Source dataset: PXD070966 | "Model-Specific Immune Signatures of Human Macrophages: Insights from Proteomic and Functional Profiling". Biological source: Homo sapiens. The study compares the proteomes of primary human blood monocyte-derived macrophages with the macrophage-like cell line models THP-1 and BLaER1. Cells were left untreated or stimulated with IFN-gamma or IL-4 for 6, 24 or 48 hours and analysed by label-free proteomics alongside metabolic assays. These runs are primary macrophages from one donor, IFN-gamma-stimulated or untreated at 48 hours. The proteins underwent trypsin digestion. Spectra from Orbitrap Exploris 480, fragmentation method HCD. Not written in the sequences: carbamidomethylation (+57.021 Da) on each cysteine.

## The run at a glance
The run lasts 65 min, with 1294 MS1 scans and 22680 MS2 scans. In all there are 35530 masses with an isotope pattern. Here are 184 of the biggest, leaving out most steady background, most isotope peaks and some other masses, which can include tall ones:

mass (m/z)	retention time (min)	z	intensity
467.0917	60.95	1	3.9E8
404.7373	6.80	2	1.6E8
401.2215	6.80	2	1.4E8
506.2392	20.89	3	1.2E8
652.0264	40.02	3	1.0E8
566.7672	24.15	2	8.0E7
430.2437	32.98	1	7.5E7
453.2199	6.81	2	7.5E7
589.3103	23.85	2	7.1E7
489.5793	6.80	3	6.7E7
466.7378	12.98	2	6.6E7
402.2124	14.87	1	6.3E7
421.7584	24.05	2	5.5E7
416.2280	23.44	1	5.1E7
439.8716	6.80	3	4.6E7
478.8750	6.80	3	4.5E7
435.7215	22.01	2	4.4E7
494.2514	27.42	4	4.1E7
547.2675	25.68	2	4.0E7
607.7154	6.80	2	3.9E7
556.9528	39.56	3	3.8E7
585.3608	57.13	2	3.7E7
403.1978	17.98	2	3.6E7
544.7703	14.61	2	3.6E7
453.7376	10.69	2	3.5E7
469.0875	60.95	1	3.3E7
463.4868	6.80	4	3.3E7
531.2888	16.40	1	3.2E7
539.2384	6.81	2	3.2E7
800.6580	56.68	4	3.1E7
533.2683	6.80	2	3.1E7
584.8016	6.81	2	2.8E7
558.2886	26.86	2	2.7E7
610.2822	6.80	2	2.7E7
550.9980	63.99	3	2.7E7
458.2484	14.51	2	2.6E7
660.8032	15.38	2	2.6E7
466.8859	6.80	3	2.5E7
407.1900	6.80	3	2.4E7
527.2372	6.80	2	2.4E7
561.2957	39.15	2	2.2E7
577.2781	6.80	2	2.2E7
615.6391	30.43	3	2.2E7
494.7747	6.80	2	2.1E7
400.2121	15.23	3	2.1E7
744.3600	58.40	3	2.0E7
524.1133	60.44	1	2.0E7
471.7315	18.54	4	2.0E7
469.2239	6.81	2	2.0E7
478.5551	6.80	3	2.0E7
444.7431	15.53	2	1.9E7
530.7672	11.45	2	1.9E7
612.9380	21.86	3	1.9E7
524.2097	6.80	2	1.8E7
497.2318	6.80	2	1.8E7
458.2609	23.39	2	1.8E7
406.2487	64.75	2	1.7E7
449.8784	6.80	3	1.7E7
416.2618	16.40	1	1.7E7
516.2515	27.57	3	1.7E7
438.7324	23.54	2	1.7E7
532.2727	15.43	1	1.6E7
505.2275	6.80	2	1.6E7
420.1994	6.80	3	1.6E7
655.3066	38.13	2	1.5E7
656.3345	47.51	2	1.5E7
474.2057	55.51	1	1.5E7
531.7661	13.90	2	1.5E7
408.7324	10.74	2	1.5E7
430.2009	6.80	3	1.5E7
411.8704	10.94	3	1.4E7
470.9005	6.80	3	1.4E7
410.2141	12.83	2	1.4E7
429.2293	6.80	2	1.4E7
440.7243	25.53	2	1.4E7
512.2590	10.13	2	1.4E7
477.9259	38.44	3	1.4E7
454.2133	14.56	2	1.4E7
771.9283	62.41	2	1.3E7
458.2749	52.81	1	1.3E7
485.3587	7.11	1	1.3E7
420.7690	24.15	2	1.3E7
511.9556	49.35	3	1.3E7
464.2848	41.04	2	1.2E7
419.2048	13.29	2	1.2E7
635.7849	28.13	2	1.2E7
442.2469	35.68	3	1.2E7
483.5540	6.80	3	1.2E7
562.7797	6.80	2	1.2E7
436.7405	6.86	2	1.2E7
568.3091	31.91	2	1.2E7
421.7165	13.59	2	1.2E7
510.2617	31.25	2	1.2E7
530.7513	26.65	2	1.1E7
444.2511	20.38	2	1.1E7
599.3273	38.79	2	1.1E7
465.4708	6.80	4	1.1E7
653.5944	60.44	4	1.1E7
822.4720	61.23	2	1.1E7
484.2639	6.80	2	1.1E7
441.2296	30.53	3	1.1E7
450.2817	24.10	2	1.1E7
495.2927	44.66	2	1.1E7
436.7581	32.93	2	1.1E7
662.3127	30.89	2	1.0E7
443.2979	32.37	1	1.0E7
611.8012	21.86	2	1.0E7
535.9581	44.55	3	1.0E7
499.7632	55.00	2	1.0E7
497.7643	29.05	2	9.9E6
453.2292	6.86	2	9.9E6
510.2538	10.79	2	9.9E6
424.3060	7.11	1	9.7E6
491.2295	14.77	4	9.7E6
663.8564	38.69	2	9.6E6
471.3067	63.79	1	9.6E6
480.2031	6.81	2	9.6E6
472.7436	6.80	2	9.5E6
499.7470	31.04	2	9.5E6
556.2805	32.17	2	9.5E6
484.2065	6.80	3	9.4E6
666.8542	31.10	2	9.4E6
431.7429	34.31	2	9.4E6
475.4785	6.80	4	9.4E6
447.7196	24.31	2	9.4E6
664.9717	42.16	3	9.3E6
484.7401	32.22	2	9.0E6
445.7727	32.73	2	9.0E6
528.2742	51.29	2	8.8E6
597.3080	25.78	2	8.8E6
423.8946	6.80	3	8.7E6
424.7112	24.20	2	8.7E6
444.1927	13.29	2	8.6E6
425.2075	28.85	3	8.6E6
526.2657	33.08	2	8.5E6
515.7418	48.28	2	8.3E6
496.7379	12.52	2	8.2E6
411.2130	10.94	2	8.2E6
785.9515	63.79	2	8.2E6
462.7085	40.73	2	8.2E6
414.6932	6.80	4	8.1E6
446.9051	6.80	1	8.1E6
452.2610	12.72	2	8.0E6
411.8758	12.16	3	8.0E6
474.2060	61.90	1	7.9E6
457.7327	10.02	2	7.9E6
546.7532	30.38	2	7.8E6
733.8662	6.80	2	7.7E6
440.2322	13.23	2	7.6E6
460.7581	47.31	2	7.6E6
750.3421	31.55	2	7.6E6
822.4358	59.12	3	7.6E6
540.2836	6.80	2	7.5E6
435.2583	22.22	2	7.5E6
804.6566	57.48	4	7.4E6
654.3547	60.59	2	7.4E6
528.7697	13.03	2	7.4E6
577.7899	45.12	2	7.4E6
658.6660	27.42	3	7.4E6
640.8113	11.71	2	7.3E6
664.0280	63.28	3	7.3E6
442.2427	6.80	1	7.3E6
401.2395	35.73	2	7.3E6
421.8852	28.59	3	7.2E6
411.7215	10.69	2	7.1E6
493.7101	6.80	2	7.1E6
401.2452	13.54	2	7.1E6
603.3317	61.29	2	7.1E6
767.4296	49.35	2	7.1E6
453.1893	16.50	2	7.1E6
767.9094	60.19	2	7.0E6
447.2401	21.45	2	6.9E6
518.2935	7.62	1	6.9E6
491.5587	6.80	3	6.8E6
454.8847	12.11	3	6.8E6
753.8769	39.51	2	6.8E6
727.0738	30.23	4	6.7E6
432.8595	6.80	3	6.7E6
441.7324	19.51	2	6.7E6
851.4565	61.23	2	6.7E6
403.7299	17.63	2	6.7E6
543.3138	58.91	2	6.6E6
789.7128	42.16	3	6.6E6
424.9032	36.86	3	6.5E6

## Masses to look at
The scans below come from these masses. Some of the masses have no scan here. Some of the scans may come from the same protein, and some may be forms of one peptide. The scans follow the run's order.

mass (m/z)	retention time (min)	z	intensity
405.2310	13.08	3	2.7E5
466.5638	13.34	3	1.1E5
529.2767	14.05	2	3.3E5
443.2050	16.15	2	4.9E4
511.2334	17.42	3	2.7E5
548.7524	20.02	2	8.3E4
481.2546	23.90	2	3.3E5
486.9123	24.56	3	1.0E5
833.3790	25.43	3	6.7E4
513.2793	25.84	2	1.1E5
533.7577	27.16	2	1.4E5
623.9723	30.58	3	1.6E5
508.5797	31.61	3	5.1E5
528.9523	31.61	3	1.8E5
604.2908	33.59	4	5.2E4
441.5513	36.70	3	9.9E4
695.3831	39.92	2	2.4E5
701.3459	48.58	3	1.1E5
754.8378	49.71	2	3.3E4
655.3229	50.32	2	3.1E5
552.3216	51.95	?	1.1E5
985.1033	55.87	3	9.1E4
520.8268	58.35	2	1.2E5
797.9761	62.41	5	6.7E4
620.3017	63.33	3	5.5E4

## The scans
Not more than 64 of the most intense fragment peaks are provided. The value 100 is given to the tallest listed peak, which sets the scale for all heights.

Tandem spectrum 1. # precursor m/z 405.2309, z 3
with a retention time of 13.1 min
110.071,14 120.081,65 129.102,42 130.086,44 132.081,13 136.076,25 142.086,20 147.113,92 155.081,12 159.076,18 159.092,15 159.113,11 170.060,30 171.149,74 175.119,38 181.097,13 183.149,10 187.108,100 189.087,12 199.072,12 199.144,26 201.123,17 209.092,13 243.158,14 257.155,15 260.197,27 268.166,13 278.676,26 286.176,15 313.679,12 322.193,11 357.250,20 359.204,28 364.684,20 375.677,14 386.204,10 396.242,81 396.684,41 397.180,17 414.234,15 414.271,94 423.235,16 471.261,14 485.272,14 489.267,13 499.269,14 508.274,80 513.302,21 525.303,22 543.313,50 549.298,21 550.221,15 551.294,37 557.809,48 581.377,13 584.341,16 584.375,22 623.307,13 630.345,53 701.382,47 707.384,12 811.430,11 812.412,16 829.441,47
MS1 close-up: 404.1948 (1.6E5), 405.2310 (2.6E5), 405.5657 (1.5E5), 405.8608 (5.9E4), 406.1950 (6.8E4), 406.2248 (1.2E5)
Fragment ions: 147.113 y1 +K, 260.197 y2 +L, 357.250 y3 +P, 243.158 y4(2+) +Q, 278.676 y5(2+) +A, 159.076 b2 +AS, 543.313 b6, 129.102 y1-18, 130.086 y1-17, 525.303 b6-18
Proposed peptides:
1. ASASLLDAQPLK | almost certain, 99%
Protein: Protein monoglycylase TTLL8 (TTLL8, A6PVC2)

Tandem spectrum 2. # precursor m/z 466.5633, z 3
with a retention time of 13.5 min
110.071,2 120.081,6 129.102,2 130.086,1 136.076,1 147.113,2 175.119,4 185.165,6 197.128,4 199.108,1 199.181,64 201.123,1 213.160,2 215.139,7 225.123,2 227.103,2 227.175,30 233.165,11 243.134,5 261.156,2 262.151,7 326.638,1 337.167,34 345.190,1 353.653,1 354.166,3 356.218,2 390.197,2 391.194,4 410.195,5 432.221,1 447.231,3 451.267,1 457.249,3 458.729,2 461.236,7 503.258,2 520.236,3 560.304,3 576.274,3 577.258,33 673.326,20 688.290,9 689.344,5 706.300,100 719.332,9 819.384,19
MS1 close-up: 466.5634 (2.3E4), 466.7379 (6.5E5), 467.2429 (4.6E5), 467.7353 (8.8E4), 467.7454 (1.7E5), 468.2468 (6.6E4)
Fragment ions: 175.119 y1 +R, 261.156 b2 +LF, 390.197 b3 +E, 461.236 b4 +A, 719.332 b6 +EE, 233.165 a2, 120.081 imm. F
Proposed peptides:
1. LFEAEEQDLFR as its M+1 isotope | less likely, 35%
Protein: EH domain-containing protein 3 (EHD3, Q9NZN3), if the peptide is right

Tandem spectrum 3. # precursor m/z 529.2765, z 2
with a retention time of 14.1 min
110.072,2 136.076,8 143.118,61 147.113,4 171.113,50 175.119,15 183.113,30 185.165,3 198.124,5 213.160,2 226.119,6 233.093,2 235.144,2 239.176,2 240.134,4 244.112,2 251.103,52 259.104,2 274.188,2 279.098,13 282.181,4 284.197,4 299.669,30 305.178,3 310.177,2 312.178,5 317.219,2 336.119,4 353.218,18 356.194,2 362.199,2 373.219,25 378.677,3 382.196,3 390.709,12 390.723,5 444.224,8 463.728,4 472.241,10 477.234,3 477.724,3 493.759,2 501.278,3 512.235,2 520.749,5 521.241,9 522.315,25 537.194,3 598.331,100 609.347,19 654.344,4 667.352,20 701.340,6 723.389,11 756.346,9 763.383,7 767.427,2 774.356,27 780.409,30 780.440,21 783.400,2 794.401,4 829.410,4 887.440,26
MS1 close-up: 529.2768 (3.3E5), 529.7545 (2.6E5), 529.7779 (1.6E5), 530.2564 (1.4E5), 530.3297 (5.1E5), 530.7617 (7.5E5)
Fragment ions: 175.119 y1 +R, 373.219 y3 +PT, 501.278 y4 +Q, 774.356 y6 +CP[Oxidation], 887.440 y7 +L, 493.759 y8(2+) +V, 171.113 b2 +AV, 284.197 b3 +L, 444.224 b4 +C, 356.194 y3-17, 756.346 y6-18, 378.677 y6-18(2+), 143.118 a2
Proposed peptides:
1. AVLCP[Oxidation]QPTR | more likely than not, 70%
Protein: Ras-related C3 botulinum toxin substrate 2 (RAC2, P15153), if the peptide is right

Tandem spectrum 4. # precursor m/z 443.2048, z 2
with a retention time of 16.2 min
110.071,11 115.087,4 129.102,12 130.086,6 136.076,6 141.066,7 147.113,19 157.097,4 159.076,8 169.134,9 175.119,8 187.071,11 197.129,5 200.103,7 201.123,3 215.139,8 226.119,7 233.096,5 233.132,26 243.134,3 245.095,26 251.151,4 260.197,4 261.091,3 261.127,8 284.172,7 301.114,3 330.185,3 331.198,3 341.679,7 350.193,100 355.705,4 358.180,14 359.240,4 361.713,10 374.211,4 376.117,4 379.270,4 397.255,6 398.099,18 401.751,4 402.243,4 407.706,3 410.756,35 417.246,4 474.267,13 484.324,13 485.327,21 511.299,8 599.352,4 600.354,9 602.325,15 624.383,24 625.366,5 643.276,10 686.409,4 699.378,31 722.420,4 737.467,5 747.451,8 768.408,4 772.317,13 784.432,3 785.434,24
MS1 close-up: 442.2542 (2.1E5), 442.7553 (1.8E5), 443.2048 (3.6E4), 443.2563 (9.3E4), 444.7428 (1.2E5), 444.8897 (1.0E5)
Fragment ions: 147.113 y1 +K, 643.276 y5, 772.317 y6 +E, 243.134 b2 +LE, 129.102 y1-18, 130.086 y1-17, 215.139 a2
Proposed peptides:
1. LEEM[Dioxidation]GFK | about even, 40%
Protein: Septin-11 (SEPTIN11, Q9NVA2) (or a close relative), if the peptide is right

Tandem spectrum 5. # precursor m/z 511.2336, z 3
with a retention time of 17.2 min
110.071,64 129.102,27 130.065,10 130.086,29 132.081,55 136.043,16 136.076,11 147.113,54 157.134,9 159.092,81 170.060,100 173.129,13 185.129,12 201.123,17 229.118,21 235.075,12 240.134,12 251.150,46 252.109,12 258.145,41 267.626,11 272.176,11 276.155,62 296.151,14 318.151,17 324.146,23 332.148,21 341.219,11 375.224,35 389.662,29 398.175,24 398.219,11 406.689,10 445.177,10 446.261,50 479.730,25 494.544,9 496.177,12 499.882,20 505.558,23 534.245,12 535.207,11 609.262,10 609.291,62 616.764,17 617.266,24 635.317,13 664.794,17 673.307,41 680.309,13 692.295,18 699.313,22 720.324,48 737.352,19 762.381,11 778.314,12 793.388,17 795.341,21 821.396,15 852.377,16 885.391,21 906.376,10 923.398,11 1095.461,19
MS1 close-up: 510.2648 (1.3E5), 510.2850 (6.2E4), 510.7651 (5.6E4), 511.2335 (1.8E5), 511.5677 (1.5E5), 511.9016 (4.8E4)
Fragment ions: 147.113 y1 +K, 276.155 y2 +E, 375.224 y3 +V, 446.261 y4 +A, 609.291 y5 +M[Dioxidation], 737.352 y6 +Q, 852.377 y7 +D, 1095.461 y9 +NE, 616.764 y10(2+) +H, 673.307 y11(2+) +L, 680.309 b5, 795.341 b6 +D, 398.175 b6(2+), 923.398 b7 +Q, 129.102 y1-18, 130.086 y1-17, 258.145 y2-18, 720.324 y6-17, 664.794 y11-17(2+), 534.245 b4-17, 267.626 b4-17(2+), 332.148 b5-17(2+), 778.314 b6-17, 389.662 b6-17(2+), 906.376 b7-17, 535.207 b8-17(2+), 272.176 a2, 505.558 precursor-17(3+), 201.123 VE-28 internal, 229.118 VE internal, 235.075 M[Dioxidation]A internal, 251.150 LH internal, 252.109 HN internal, 496.177 HNED internal, 110.071 imm. H, 159.092 imm. W, 617.266 y10(2+)+i
Proposed peptides:
1. WLHNEDQM[Dioxidation]AVEK | highly likely, 90%
Protein: Transaldolase (TALDO1, P37837)

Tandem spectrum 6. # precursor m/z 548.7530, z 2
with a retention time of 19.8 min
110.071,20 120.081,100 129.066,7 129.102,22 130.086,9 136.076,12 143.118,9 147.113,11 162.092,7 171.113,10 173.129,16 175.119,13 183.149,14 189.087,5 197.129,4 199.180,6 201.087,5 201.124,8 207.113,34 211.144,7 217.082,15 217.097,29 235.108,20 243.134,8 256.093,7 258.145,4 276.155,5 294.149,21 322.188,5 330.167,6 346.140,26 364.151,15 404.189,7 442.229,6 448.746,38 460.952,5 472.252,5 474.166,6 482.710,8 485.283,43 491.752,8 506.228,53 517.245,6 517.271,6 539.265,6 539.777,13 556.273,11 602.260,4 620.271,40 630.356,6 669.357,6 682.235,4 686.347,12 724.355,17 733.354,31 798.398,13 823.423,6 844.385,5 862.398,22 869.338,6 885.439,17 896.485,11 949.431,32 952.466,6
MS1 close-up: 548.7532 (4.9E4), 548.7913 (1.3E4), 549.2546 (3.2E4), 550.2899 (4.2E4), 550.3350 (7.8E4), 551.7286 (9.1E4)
Fragment ions: 147.113 y1 +K, 294.149 y2 +M[Oxidation], 506.228 y4 +PD, 620.271 y5 +N, 733.354 y6 +I, 862.398 y7 +E, 949.431 y8 +S, 235.108 b2 +FS, 364.151 b3 +E, 129.102 y1-18, 130.086 y1-17, 442.229 y4-64, 556.273 y5-64, 602.260 y5-18, 669.357 y6-64, 798.398 y7-64, 844.385 y7-18, 217.097 b2-18, 346.140 b3-18, 207.113 a2, 189.087 SE-28 internal, 217.082 SE internal, 243.134 EI internal, 330.167 SEI internal, 474.166 NPDM[Oxidation] internal, 120.081 imm. F
Proposed peptides:
1. FSEINPDM[Oxidation]K | almost certain, 99%
Protein: Adhesion G protein-coupled receptor E5 (ADGRE5, P48960)

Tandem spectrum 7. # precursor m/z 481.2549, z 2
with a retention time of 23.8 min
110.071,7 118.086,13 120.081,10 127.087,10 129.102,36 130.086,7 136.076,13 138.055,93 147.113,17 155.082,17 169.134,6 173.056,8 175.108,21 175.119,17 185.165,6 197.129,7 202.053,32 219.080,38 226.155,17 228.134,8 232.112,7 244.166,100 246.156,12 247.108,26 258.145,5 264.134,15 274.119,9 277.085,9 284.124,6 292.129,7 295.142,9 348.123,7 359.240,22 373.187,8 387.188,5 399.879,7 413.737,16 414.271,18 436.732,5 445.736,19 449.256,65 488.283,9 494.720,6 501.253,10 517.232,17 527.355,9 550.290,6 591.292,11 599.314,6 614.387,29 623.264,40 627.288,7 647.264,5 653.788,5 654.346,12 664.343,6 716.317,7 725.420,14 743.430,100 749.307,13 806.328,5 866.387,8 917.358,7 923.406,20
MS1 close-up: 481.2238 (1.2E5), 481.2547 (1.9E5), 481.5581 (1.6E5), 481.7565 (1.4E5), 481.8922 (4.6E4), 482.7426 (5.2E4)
Fragment ions: 147.113 y1 +K, 244.166 y2 +P, 414.271 y4 +GL, 527.355 y5 +I, 614.387 y6 +S, 743.430 y7 +E, 445.736 y8(2+) +M[Oxidation], 219.080 b2 +AM[Oxidation], 348.123 b3 +E, 129.102 y1-18, 130.086 y1-17, 226.155 y2-18, 725.420 y7-18, 413.737 y8-64(2+), 436.732 y8-18(2+), 155.082 b2-64, 284.124 b3-64, 654.346 b7-64, 449.256 precursor-64(2+), 258.145 SIG internal, 387.188 ESIG internal
Proposed peptides:
1. AM[Oxidation]ESIGLPK | almost certain, 99%
Protein: Ras GTPase-activating-like protein IQGAP2 (IQGAP2, Q13576)

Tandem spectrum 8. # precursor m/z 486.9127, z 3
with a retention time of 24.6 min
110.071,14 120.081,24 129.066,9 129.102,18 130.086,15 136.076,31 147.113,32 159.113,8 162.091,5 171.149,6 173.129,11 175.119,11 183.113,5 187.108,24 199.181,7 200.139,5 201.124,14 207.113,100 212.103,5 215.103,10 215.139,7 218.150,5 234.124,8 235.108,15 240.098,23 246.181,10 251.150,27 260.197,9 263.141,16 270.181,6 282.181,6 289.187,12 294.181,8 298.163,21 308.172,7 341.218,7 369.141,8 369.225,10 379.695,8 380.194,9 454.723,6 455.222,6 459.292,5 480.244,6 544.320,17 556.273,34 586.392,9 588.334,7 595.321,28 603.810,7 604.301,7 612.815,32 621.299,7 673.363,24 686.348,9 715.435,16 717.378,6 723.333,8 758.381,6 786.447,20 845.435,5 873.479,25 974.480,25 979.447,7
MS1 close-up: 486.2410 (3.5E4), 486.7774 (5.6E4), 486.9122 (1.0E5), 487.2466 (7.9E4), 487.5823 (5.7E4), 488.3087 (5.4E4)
Fragment ions: 147.113 y1 +K, 246.181 y2 +V, 173.129 y3(2+) +V, 459.292 y4 +N, 588.334 y5 +E, 717.378 y6 +E, 845.435 y7 +Q, 974.480 y8 +E, 556.273 y9(2+) +H, 612.815 y10(2+) +L, 686.348 y11(2+) +F, 235.108 b2 +SF, 129.102 y1-18, 130.086 y1-17, 603.810 y10-18(2+), 604.301 y10-17(2+), 234.124 b4-18(2+), 207.113 a2, 251.150 LH internal, 380.194 LHE internal, 110.071 imm. H, 120.081 imm. F
Proposed peptides:
1. SFLHEQEENVVK | almost certain, 99%
Protein: Ras GTPase-activating-like protein IQGAP2 (IQGAP2, Q13576)

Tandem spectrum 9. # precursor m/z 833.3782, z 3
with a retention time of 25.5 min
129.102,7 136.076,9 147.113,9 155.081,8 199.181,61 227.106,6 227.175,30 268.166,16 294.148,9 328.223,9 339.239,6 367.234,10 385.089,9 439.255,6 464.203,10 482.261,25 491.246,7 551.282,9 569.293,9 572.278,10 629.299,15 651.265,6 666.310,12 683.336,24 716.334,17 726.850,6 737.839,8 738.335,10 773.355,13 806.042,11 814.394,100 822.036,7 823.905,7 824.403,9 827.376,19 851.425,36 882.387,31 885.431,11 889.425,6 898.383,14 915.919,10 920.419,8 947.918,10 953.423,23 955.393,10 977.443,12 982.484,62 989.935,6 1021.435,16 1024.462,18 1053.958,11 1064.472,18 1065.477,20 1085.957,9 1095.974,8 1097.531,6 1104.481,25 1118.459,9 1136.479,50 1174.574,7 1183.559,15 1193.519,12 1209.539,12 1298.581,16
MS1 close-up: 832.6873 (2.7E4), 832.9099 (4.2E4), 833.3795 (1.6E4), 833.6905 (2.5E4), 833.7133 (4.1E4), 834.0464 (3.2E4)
Fragment ions: 147.113 y1 +K, 294.148 y2 +M[Oxidation], 738.335 y6, 882.387 y8 +GS, 953.423 y9 +A, 1024.462 y10 +A, 1209.539 y13 +GGA, 1021.435 y20(2+), 1085.957 y21(2+) +E, 1136.479 y22(2+) +T, 227.175 b2 +LL, 328.223 b3 +T, 737.839 b14(2+), 773.355 b15(2+) +A, 129.102 y1-18, 889.425 y9-64, 1053.958 y21-64(2+), 1104.481 y22-64(2+), 439.255 b4-18, 199.181 a2, 827.376 precursor-18(3+)
Proposed peptides:
1. LLTEMVM[Dioxidation]SHSQGGAAAGSSEDLM[Oxidation]K | less likely, 20%
2. LLTEM[Dioxidation]VMSHSQGGAAAGSSEDLM[Oxidation]K | less likely, 20%
These differ only in where the modification sits.
Protein: ADP-ribosylation factor-binding protein GGA1 (GGA1, Q9UJY5), if the peptide is right

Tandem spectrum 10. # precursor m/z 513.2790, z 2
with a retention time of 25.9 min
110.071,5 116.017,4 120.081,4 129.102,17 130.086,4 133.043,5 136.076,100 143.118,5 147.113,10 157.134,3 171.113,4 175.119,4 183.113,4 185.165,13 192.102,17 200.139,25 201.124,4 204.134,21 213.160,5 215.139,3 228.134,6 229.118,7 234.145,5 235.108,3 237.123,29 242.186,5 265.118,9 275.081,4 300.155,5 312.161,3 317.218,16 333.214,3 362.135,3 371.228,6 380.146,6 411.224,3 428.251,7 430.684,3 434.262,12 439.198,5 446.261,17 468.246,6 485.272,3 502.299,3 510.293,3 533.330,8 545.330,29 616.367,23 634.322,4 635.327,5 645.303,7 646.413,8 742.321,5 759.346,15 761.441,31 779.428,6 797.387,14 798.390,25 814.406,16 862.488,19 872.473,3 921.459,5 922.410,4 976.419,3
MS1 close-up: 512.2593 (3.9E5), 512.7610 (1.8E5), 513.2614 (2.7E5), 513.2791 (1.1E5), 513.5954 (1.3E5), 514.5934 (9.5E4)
Fragment ions: 147.113 y1 +K, 234.145 y2 +S, 333.214 y3 +V, 434.262 y4 +T, 533.330 y5 +V, 646.413 y6 +L, 761.441 y7 +D, 862.488 y8 +T, 265.118 b2 +YT, 380.146 b3 +D, 129.102 y1-18, 130.086 y1-17, 362.135 b3-18, 237.123 a2, 136.076 imm. Y
Proposed peptides:
1. YTDLVTVSK | almost certain, 99%
Protein: Ras GTPase-activating-like protein IQGAP2 (IQGAP2, Q13576)

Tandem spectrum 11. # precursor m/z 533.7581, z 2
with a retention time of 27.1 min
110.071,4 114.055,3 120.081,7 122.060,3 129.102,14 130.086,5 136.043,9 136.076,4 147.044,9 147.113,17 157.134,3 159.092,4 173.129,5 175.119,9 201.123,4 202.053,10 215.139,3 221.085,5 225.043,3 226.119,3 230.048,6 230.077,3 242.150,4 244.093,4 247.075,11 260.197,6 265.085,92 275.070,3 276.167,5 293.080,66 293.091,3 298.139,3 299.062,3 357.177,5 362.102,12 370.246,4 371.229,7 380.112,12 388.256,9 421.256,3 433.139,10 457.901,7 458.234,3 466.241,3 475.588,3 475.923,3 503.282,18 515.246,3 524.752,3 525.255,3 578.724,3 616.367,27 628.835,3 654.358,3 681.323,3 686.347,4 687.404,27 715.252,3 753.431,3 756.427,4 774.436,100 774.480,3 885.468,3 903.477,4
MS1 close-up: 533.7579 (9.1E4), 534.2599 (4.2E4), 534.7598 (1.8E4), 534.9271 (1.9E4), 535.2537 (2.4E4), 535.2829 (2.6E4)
Fragment ions: 147.113 y1 +K, 260.197 y2 +L, 388.256 y3 +Q, 503.282 y4 +D, 616.367 y5 +L, 687.404 y6 +A, 774.436 y7 +S, 903.477 y8 +E, 293.080 b2 +M[Dioxidation]E, 380.112 b3 +S, 129.102 y1-18, 130.086 y1-17, 370.246 y3-18, 371.229 y3-17, 756.427 y7-18, 885.468 y8-18, 275.070 b2-18, 362.102 b3-18, 433.139 b4-18, 136.043 a1, 265.085 a2, 524.752 precursor-18(2+), 242.150 QL internal, 244.093 DQ internal, 357.177 LDQ internal, 525.255 precursor-18(2+)+i
Proposed peptides:
1. M[Dioxidation]ESALDQLK | highly likely, 90%
Protein: Transaldolase (TALDO1, P37837)

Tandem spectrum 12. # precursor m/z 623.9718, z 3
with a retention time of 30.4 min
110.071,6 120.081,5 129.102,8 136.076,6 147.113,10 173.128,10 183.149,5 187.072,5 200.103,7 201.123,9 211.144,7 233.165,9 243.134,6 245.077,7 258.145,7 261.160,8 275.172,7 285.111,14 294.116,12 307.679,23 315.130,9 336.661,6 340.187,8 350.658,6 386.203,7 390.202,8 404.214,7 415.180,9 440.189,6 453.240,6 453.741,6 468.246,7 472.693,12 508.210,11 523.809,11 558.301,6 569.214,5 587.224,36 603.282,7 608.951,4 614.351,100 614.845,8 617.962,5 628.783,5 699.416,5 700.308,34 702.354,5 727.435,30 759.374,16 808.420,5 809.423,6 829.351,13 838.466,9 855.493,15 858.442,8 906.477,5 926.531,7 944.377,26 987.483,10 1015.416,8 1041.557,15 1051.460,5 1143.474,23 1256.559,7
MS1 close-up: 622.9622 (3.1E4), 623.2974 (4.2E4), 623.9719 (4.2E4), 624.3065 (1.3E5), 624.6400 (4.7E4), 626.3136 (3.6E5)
Fragment ions: 147.113 y1 +K, 275.172 y2 +Q, 404.214 y3 +E, 614.351 y5 +PL, 307.679 y5(2+), 727.435 y6 +L, 855.493 y7 +Q, 926.531 y8 +A, 1041.557 y9 +D, 759.374 y13(2+), 440.189 b4, 587.224 b5 +M[Oxidation], 294.116 b5(2+), 700.308 b6 +I, 350.658 b6(2+), 829.351 b7 +E, 415.180 b7(2+), 944.377 b8 +D, 472.693 b8(2+), 1015.416 b9 +A, 508.210 b9(2+), 1143.474 b10 +Q, 1256.559 b11 +L, 628.783 b11(2+), 129.102 y1-18, 258.145 y2-17, 386.203 y3-18, 838.466 y7-17, 569.214 b5-18, 285.111 b5-18(2+), 617.962 precursor-18(3+), 183.149 LP-28 internal, 187.072 DA internal, 200.103 AQ internal, 211.144 LP internal, 243.134 IE internal, 245.077 ED internal, 315.130 DAQ internal, 340.187 PLE internal, 468.246 PLEQ internal, 110.071 imm. H
Proposed peptides:
1. HSQSM[Oxidation]IEDAQLPLEQK | almost certain, 99%
Protein: Ras GTPase-activating-like protein IQGAP2 (IQGAP2, Q13576)

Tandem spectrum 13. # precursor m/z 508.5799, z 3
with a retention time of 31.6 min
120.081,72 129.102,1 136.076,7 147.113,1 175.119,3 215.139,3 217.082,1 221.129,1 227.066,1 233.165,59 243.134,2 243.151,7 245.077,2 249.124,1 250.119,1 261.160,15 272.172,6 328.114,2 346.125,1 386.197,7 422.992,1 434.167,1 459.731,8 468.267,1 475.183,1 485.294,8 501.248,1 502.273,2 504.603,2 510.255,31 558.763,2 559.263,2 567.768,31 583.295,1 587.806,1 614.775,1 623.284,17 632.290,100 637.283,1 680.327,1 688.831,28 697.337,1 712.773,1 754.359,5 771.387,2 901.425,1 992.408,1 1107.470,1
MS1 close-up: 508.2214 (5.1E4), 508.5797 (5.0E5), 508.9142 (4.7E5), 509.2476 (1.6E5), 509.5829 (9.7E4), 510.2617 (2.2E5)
Fragment ions: 175.119 y1 +R, 272.172 y2 +P, 485.294 y4 +GR, 243.151 y4(2+), 771.387 y7 +GND, 386.197 y7(2+), 459.731 y8(2+) +F, 510.255 y9(2+) +T, 567.768 y10(2+) +D, 632.290 y11(2+) +E, 688.831 y12(2+) +L, 261.160 b2 +FL, 468.267 y4-17, 583.295 y5-17, 697.337 y6-17, 754.359 y7-17, 901.425 y8-17, 501.248 y9-18(2+), 558.763 y10-18(2+), 623.284 y11-18(2+), 233.165 a2, 215.139 LE-28 internal, 217.082 DT internal, 221.129 TF-28 internal, 227.066 ED-18 internal, 243.134 LE internal, 245.077 ED internal, 249.124 TF internal, 328.114 EDT-18 internal, 346.125 EDT internal, 434.167 FGND internal, 120.081 imm. F, 559.263 y10-18(2+)+i
Proposed peptides:
1. FLEDTFGNDGRPR | almost certain, 99%
Protein: Lysosomal alpha-mannosidase (MAN2B1, O00754)

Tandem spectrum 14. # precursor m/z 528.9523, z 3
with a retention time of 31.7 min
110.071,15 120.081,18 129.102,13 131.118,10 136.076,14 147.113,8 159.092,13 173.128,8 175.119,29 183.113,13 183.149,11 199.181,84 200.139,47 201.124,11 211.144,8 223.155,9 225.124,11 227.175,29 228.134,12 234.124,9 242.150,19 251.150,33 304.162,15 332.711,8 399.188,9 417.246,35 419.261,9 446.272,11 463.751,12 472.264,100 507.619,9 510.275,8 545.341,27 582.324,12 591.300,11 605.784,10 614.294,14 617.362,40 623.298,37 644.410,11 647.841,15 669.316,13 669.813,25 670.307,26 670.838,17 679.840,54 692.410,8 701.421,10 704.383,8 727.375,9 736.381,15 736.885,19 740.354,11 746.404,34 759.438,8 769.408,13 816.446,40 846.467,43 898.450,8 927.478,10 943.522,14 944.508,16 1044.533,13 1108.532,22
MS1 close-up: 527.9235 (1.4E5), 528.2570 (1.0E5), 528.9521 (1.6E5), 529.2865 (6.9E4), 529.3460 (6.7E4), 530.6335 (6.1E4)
Fragment ions: 175.119 y1 +R, 304.162 y2 +E, 417.246 y3 +L, 617.362 y5 +SL, 746.404 y6 +E, 1108.532 y9 +NTM[Oxidation], 623.298 y10(2+) +H, 679.840 y11(2+) +L, 736.381 y12(2+) +I, 227.175 b2 +II, 692.410 b6, 1044.533 y9-64, 591.300 y10-64(2+), 614.294 y10-18(2+), 647.841 y11-64(2+), 670.838 y11-18(2+), 704.383 y12-64(2+), 727.375 y12-18(2+), 199.181 a2, 507.619 precursor-64(3+), 110.071 imm. H, 736.885 y12(2+)+i
Proposed peptides:
1. IILHNTM[Oxidation]ESLLER | almost certain, 99%
Protein: Synaptobrevin homolog YKT6 (YKT6, O15498)
Looks chimeric with: LPSDVVTAVR [z=2] - 211.144 b2, 446.272 y4, 545.341 y5, 644.410 y6, 759.438 y7, 846.467 y8, 943.522 y9

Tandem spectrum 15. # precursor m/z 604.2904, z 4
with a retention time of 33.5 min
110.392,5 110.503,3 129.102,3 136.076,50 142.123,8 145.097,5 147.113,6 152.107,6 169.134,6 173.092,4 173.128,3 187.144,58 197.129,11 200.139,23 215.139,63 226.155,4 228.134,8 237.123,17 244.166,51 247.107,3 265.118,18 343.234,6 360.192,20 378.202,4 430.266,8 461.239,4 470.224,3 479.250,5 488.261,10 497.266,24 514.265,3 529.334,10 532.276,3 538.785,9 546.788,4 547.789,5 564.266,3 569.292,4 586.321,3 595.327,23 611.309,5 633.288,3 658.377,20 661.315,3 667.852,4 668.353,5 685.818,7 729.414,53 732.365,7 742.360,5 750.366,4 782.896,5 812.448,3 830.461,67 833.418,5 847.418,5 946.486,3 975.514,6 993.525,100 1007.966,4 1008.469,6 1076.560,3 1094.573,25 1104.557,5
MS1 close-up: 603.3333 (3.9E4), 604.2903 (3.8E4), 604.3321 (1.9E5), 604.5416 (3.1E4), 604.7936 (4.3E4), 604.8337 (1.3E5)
Fragment ions: 147.113 y1 +K, 546.788 y9(2+), 611.309 y10(2+) +E, 667.852 y11(2+) +L, 732.365 y12(2+) +E, 782.896 y13(2+) +T, 833.418 y14(2+) +T, 1007.966 y17(2+) +SDM[Oxidation], 228.134 b2 +NL, 129.102 y1-18, 470.224 b5-17, 200.139 a2, 668.353 y11(2+)+i, 1008.469 y17(2+)+i
Proposed peptides:
1. NLTASDM[Oxidation]TTELEAFAHRPEHK | highly likely, 90%
Protein: Caspase-1 (CASP1, P29466)
Looks chimeric with: LTYTAEVSVPK [z=2] - 215.139 b2, 244.166 y2, 343.234 y3, 378.202 b3, 430.266 y4, 479.250 b4, 529.334 y5, 658.377 y6, 729.414 y7, 830.461 y8, 993.525 y9, 1094.573 y10

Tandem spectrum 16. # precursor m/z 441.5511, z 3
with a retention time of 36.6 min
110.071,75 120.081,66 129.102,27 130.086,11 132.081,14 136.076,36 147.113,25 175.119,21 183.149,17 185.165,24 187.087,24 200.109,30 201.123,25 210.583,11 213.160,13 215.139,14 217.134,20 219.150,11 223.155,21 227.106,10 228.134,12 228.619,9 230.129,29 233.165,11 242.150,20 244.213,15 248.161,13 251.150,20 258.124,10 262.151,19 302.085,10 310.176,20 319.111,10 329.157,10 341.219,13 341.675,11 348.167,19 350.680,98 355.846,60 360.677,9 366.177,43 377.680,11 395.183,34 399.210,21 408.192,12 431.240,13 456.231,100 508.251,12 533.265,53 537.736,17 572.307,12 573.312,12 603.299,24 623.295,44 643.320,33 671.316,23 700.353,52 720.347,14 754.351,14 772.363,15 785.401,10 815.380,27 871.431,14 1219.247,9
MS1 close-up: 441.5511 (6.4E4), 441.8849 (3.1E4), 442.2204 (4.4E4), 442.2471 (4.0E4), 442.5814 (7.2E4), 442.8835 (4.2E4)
Fragment ions: 175.119 y1 +R, 262.151 y2 +S, 399.210 y3 +H, 200.109 y3(2+), 456.231 y4 +G, 228.619 y4(2+), 603.299 y5 +F, 700.353 y6 +P, 350.680 y6(2+), 815.380 y7 +D, 408.192 y7(2+), 533.265 y9(2+) +HI, 355.846 y9(3+), 258.124 b2 +AW, 395.183 b3 +H, 623.295 b5 +ID, 720.347 b6 +P, 360.677 b6(2+), 341.675 y6-18(2+), 230.129 a2, 223.155 HI-28 internal, 251.150 HI internal, 366.177 HID internal, 110.071 imm. H, 120.081 imm. F
Proposed peptides:
1. AWHIDPFGHSR | almost certain, 99%
Protein: Lysosomal alpha-mannosidase (MAN2B1, O00754)

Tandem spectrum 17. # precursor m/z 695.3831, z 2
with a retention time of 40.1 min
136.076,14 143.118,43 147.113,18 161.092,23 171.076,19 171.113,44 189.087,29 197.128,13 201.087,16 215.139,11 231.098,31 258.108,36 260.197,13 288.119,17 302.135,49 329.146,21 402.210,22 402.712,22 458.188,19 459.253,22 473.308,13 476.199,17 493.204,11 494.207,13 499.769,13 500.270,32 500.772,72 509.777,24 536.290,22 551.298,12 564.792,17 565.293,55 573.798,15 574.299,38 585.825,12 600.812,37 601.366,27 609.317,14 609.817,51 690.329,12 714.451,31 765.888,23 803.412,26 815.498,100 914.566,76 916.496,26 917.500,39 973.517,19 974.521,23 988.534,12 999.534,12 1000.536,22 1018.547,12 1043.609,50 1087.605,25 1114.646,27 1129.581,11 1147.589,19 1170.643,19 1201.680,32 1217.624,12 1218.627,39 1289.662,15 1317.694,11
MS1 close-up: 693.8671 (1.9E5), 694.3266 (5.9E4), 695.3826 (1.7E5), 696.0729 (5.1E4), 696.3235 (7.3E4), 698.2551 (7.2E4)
Fragment ions: 147.113 y1 +K, 260.197 y2 +I, 473.308 y4 +NV, 601.366 y5 +Q, 714.451 y6 +I, 815.498 y7 +T, 914.566 y8 +V, 1043.609 y9 +E, 1114.646 y10 +A, 1201.680 y11 +S, 189.087 b2 +TS, 476.199 b5 +SAE, 171.076 b2-18, 258.108 b3-18, 329.146 b4-18, 458.188 b5-18, 161.092 a2, 288.119 SAE internal
Proposed peptides:
1. TSSAEVTIQNVIK | almost certain, 99%
Protein: Adhesion G protein-coupled receptor E5 (ADGRE5, P48960)

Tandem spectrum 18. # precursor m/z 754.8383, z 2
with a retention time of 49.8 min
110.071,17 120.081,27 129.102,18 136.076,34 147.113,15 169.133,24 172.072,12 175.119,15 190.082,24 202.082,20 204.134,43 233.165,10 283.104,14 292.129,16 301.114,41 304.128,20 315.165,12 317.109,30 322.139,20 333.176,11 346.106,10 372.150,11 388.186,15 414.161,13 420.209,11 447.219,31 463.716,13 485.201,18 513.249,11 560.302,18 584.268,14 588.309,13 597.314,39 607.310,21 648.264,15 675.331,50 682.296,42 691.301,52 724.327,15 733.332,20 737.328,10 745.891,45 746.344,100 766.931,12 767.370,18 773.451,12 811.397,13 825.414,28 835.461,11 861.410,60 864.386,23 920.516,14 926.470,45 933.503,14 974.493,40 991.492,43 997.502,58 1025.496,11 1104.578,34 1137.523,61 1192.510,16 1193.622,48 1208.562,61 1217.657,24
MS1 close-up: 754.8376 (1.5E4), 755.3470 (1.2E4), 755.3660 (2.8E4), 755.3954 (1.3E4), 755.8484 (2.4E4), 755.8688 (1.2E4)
Fragment ions: 147.113 y1 +K, 204.134 y2 +G, 333.176 y3 +E, 447.219 y4 +N, 560.302 y5 +L, 675.331 y6 +D, 861.410 y7 +W, 974.493 y8 +L, 1137.523 y9 +M[Dioxidation], 1208.562 y10 +A, 301.114 b3 +DGQ, 372.150 b4 +A, 648.264 b6 +M[Dioxidation]L, 129.102 y1-18, 315.165 y3-18, 283.104 b3-18
Proposed peptides:
1. DGQAM[Dioxidation]LWDLNEGK | highly likely, 90%
Protein: Small ribosomal subunit protein RACK1 (RACK1, P63244)

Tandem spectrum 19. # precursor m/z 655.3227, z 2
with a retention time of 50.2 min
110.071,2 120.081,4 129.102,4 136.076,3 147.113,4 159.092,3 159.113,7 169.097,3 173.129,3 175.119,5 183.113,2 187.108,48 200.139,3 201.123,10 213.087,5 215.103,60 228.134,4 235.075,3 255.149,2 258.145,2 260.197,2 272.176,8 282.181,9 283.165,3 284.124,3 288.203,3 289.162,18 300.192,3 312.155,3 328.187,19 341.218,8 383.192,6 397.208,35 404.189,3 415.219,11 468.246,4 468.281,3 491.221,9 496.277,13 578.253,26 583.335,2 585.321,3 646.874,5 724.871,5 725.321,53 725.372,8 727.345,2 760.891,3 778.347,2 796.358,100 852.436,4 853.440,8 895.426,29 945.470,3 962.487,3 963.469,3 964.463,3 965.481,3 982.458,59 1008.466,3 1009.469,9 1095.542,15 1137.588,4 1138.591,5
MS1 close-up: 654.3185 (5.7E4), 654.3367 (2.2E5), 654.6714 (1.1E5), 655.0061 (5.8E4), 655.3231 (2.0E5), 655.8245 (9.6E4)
Fragment ions: 175.119 y1 +R, 289.162 y2 +N, 404.189 y3 +D, 491.221 y4 +S, 578.253 y5 +S, 725.321 y6 +F, 796.358 y7 +A, 895.426 y8 +V, 982.458 y9 +S, 1095.542 y10 +L, 215.103 b2 +DV, 328.187 b3 +L, 415.219 b4 +S, 585.321 b6 +VA, 778.347 y7-18, 397.208 b4-18, 496.277 b5-18, 187.108 a2, 300.192 a3, 173.129 LS-28 internal, 183.113 LS-18 internal, 201.123 LS internal, 258.145 SVA internal, 120.081 imm. F
Proposed peptides:
1. DVLSVAFSSDNR | almost certain, 99%
Protein: Small ribosomal subunit protein RACK1 (RACK1, P63244)

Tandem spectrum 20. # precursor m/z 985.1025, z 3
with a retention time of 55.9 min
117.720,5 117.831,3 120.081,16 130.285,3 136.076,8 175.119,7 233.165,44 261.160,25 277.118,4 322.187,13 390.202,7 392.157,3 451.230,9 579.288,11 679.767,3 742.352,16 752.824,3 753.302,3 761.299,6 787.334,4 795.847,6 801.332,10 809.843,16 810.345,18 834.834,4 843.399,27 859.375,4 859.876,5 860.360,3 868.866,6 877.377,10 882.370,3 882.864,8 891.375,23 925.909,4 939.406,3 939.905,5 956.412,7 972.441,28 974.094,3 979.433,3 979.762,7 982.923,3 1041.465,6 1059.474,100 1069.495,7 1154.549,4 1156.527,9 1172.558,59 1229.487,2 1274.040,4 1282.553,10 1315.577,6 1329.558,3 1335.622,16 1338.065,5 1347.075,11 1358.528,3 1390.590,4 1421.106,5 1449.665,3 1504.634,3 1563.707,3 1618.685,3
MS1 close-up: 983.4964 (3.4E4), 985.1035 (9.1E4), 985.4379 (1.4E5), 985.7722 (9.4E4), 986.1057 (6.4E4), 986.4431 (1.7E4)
Fragment ions: 175.119 y1 +R, 322.187 y2 +F, 451.230 y3 +E, 579.288 y4 +Q, 742.352 y5 +Y, 843.399 y6 +T, 972.441 y7 +E, 1059.474 y8 +S, 1172.558 y9 +L, 1335.622 y10 +Y, 1449.665 y11 +N, 1563.707 y12 +N, 1282.553 y21(2+), 1347.075 y22(2+) +E, 261.160 b2 +LF, 390.202 b3 +E, 956.412 b8, 1069.495 b9 +L, 1156.527 b10 +S, 1390.590 b12 +SM[Oxidation], 1504.634 b13 +N, 752.824 b13(2+), 1618.685 b14 +N, 809.843 b14(2+), 891.375 b15(2+) +Y, 1041.465 y8-18, 1154.549 y9-18, 1274.040 y21-17(2+), 1338.065 y22-18(2+), 882.370 b15-18(2+), 882.864 b15-17(2+), 939.406 b16-17(2+), 982.923 b17-17(2+), 233.165 a2, 979.433 precursor-17(3+), 277.118 FE internal, 392.157 NNY internal, 120.081 imm. F, 136.076 imm. Y, 810.345 b14(2+)+i, 939.905 b16-17(2+)+i, 979.762 precursor-17(3+)+i
Proposed peptides:
1. LFEGENEHLSSM[Oxidation]NNYLSETYQEFR | almost certain, 99%
Protein: Ras GTPase-activating-like protein IQGAP2 (IQGAP2, Q13576)

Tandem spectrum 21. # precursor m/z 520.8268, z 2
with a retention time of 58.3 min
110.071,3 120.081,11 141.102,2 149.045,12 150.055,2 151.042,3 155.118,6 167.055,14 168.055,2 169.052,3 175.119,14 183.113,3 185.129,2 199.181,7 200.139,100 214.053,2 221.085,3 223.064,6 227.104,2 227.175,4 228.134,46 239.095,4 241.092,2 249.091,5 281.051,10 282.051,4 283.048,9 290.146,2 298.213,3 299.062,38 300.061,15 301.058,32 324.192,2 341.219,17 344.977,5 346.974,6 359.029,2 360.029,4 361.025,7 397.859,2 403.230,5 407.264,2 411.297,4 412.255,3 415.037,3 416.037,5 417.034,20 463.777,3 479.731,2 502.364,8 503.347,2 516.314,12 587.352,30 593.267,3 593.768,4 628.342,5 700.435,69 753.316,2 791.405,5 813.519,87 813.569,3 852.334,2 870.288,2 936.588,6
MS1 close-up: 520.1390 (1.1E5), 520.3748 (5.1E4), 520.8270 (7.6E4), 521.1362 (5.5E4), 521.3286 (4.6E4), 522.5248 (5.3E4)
Fragment ions: 175.119 y1 +R, 290.146 y2 +D, 403.230 y3 +I, 516.314 y4 +L, 587.352 y5 +A, 700.435 y6 +I, 813.519 y7 +I, 407.264 y7(2+), 228.134 b2 +NI, 341.219 b3 +I, 324.192 b3-17, 200.139 a2, 185.129 IA internal, 199.181 II-28 internal, 227.175 II internal, 298.213 IIA internal, 411.297 IIIA internal
Proposed peptides:
1. NIIIALIDR | almost certain, 99%
Protein: Vacuolar protein sorting-associated protein 35 (VPS35, Q96QK1)

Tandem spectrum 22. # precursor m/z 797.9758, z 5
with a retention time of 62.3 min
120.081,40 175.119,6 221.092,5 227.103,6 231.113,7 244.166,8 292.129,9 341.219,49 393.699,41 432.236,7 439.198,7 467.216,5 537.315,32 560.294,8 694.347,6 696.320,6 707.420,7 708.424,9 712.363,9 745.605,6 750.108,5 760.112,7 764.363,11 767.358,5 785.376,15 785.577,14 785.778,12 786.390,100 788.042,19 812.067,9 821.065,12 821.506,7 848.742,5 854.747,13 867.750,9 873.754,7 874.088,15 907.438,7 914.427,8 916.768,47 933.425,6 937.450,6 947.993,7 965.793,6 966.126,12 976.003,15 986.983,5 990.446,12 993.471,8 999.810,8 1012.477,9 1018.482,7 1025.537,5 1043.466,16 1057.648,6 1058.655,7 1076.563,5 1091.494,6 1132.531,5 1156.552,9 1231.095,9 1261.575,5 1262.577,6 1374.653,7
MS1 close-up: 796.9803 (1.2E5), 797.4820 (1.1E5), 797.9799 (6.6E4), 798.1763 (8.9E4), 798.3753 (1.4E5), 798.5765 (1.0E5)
Fragment ions: 175.119 y1 +R, 432.236 y3 +WA, 560.294 y4 +Q, 786.390 y6 +PE, 393.699 y6(2+), 933.425 y7 +M[Oxidation], 467.216 y7(2+), 990.446 y8 +G, 1091.494 y9 +T, 712.363 b6, 764.363 b20(3+), 788.042 b21(3+) +A, 1231.095 b22(2+) +V, 821.065 b22(3+), 854.747 b23(3+) +T, 873.754 b24(3+) +G, 1374.653 b25(2+) +E, 916.768 b25(3+), 965.793 b26(3+) +F, 1018.482 b28(3+) +TG, 694.347 b6-18, 227.103 PE internal, 120.081 imm. F, 874.088 b24(3+)+i, 966.126 b26(3+)+i
Proposed peptides:
1. ERPEISPPSDFEHTIHVGFDAVTGEFTGM[Oxidation]PEQWAR | highly likely, 90%
Protein: Serine/threonine-protein kinase PAK 2 (PAK2, Q13177)
Looks chimeric with: GYAFIEFASFEDAK [z=2] - 221.092 b2, 292.129 b3, 439.198 b4, 696.320 y6, 767.358 y7, 914.427 y8, 1043.466 y9, 1156.552 y10, 1262.577 b11

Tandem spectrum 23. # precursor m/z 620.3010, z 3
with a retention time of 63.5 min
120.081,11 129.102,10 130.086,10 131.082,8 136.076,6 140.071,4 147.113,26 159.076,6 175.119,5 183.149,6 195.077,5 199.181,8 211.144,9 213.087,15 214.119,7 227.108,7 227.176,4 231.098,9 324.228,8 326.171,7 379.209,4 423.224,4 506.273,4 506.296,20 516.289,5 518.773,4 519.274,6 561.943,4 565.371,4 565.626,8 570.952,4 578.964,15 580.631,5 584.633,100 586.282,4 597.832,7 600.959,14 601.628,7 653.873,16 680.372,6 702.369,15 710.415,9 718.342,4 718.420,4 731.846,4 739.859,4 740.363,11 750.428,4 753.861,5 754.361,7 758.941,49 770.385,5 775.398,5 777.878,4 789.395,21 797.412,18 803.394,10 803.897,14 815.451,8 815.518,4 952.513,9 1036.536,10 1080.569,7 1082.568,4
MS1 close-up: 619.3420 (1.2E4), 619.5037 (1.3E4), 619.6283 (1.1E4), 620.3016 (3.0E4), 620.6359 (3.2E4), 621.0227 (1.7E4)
Fragment ions: none
Proposed peptides: not identified

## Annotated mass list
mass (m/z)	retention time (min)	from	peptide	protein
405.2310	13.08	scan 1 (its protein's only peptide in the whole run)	ASASLLDAQPLK	TTLL8 (rests on one peptide)
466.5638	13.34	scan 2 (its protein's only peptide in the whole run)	LFEAEEQDLFR as its M+1 isotope (only a guess)	EHD3, if the peptide is right (rests on one peptide)
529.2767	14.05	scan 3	AVLCP[Oxidation]QPTR (uncertain)	RAC2, if the peptide is right
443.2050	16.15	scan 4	LEEM[Dioxidation]GFK (only a guess)	SEPTIN11 (or a close relative), if the peptide is right
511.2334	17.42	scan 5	WLHNEDQM[Dioxidation]AVEK	TALDO1
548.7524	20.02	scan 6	FSEINPDM[Oxidation]K	ADGRE5
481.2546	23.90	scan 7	AM[Oxidation]ESIGLPK	IQGAP2
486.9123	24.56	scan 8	SFLHEQEENVVK	IQGAP2
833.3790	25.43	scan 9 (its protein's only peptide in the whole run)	LLTEMVM[Dioxidation]SHSQGGAAAGSSEDLM[Oxidation]K (only a guess)	GGA1, if the peptide is right (rests on one peptide)
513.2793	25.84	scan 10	YTDLVTVSK	IQGAP2
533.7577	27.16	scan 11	M[Dioxidation]ESALDQLK	TALDO1
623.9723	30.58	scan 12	HSQSM[Oxidation]IEDAQLPLEQK	IQGAP2
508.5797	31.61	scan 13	FLEDTFGNDGRPR	MAN2B1
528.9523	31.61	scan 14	IILHNTM[Oxidation]ESLLER	YKT6
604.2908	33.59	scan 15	NLTASDM[Oxidation]TTELEAFAHRPEHK	CASP1
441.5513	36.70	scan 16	AWHIDPFGHSR	MAN2B1
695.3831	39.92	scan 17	TSSAEVTIQNVIK	ADGRE5
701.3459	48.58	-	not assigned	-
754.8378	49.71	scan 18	DGQAM[Dioxidation]LWDLNEGK	RACK1
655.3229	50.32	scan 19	DVLSVAFSSDNR	RACK1
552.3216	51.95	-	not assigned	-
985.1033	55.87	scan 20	LFEGENEHLSSM[Oxidation]NNYLSETYQEFR	IQGAP2
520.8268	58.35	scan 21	NIIIALIDR	VPS35
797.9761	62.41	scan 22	ERPEISPPSDFEHTIHVGFDAVTGEFTGM[Oxidation]PEQWAR	PAK2
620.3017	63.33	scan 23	not assigned	-

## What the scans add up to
- Scans 5 and 11: 2 peptides of Transaldolase (TALDO1, P37837). These scans cover residues 11-19 and 296-307 of its 337 residues.
- Scans 6 and 17: 2 peptides of Adhesion G protein-coupled receptor E5 (ADGRE5, P48960). These scans cover residues 291-303 and 722-730 of its 835 residues.
- Scans 7, 8, 10, 12 and 20: 5 peptides of Ras GTPase-activating-like protein IQGAP2 (IQGAP2, Q13576). These scans cover residues 119-127, 685-696, 1153-1176, 1197-1205 and 1355-1370 of its 1575 residues.
- Scans 13 and 16: 2 peptides of Lysosomal alpha-mannosidase (MAN2B1, O00754). These scans cover residues 178-190 and 192-202 of its 1011 residues.
- Scans 18 and 19: 2 peptides of Small ribosomal subunit protein RACK1 (RACK1, P63244). These scans cover residues 107-118 and 213-225 of its 317 residues.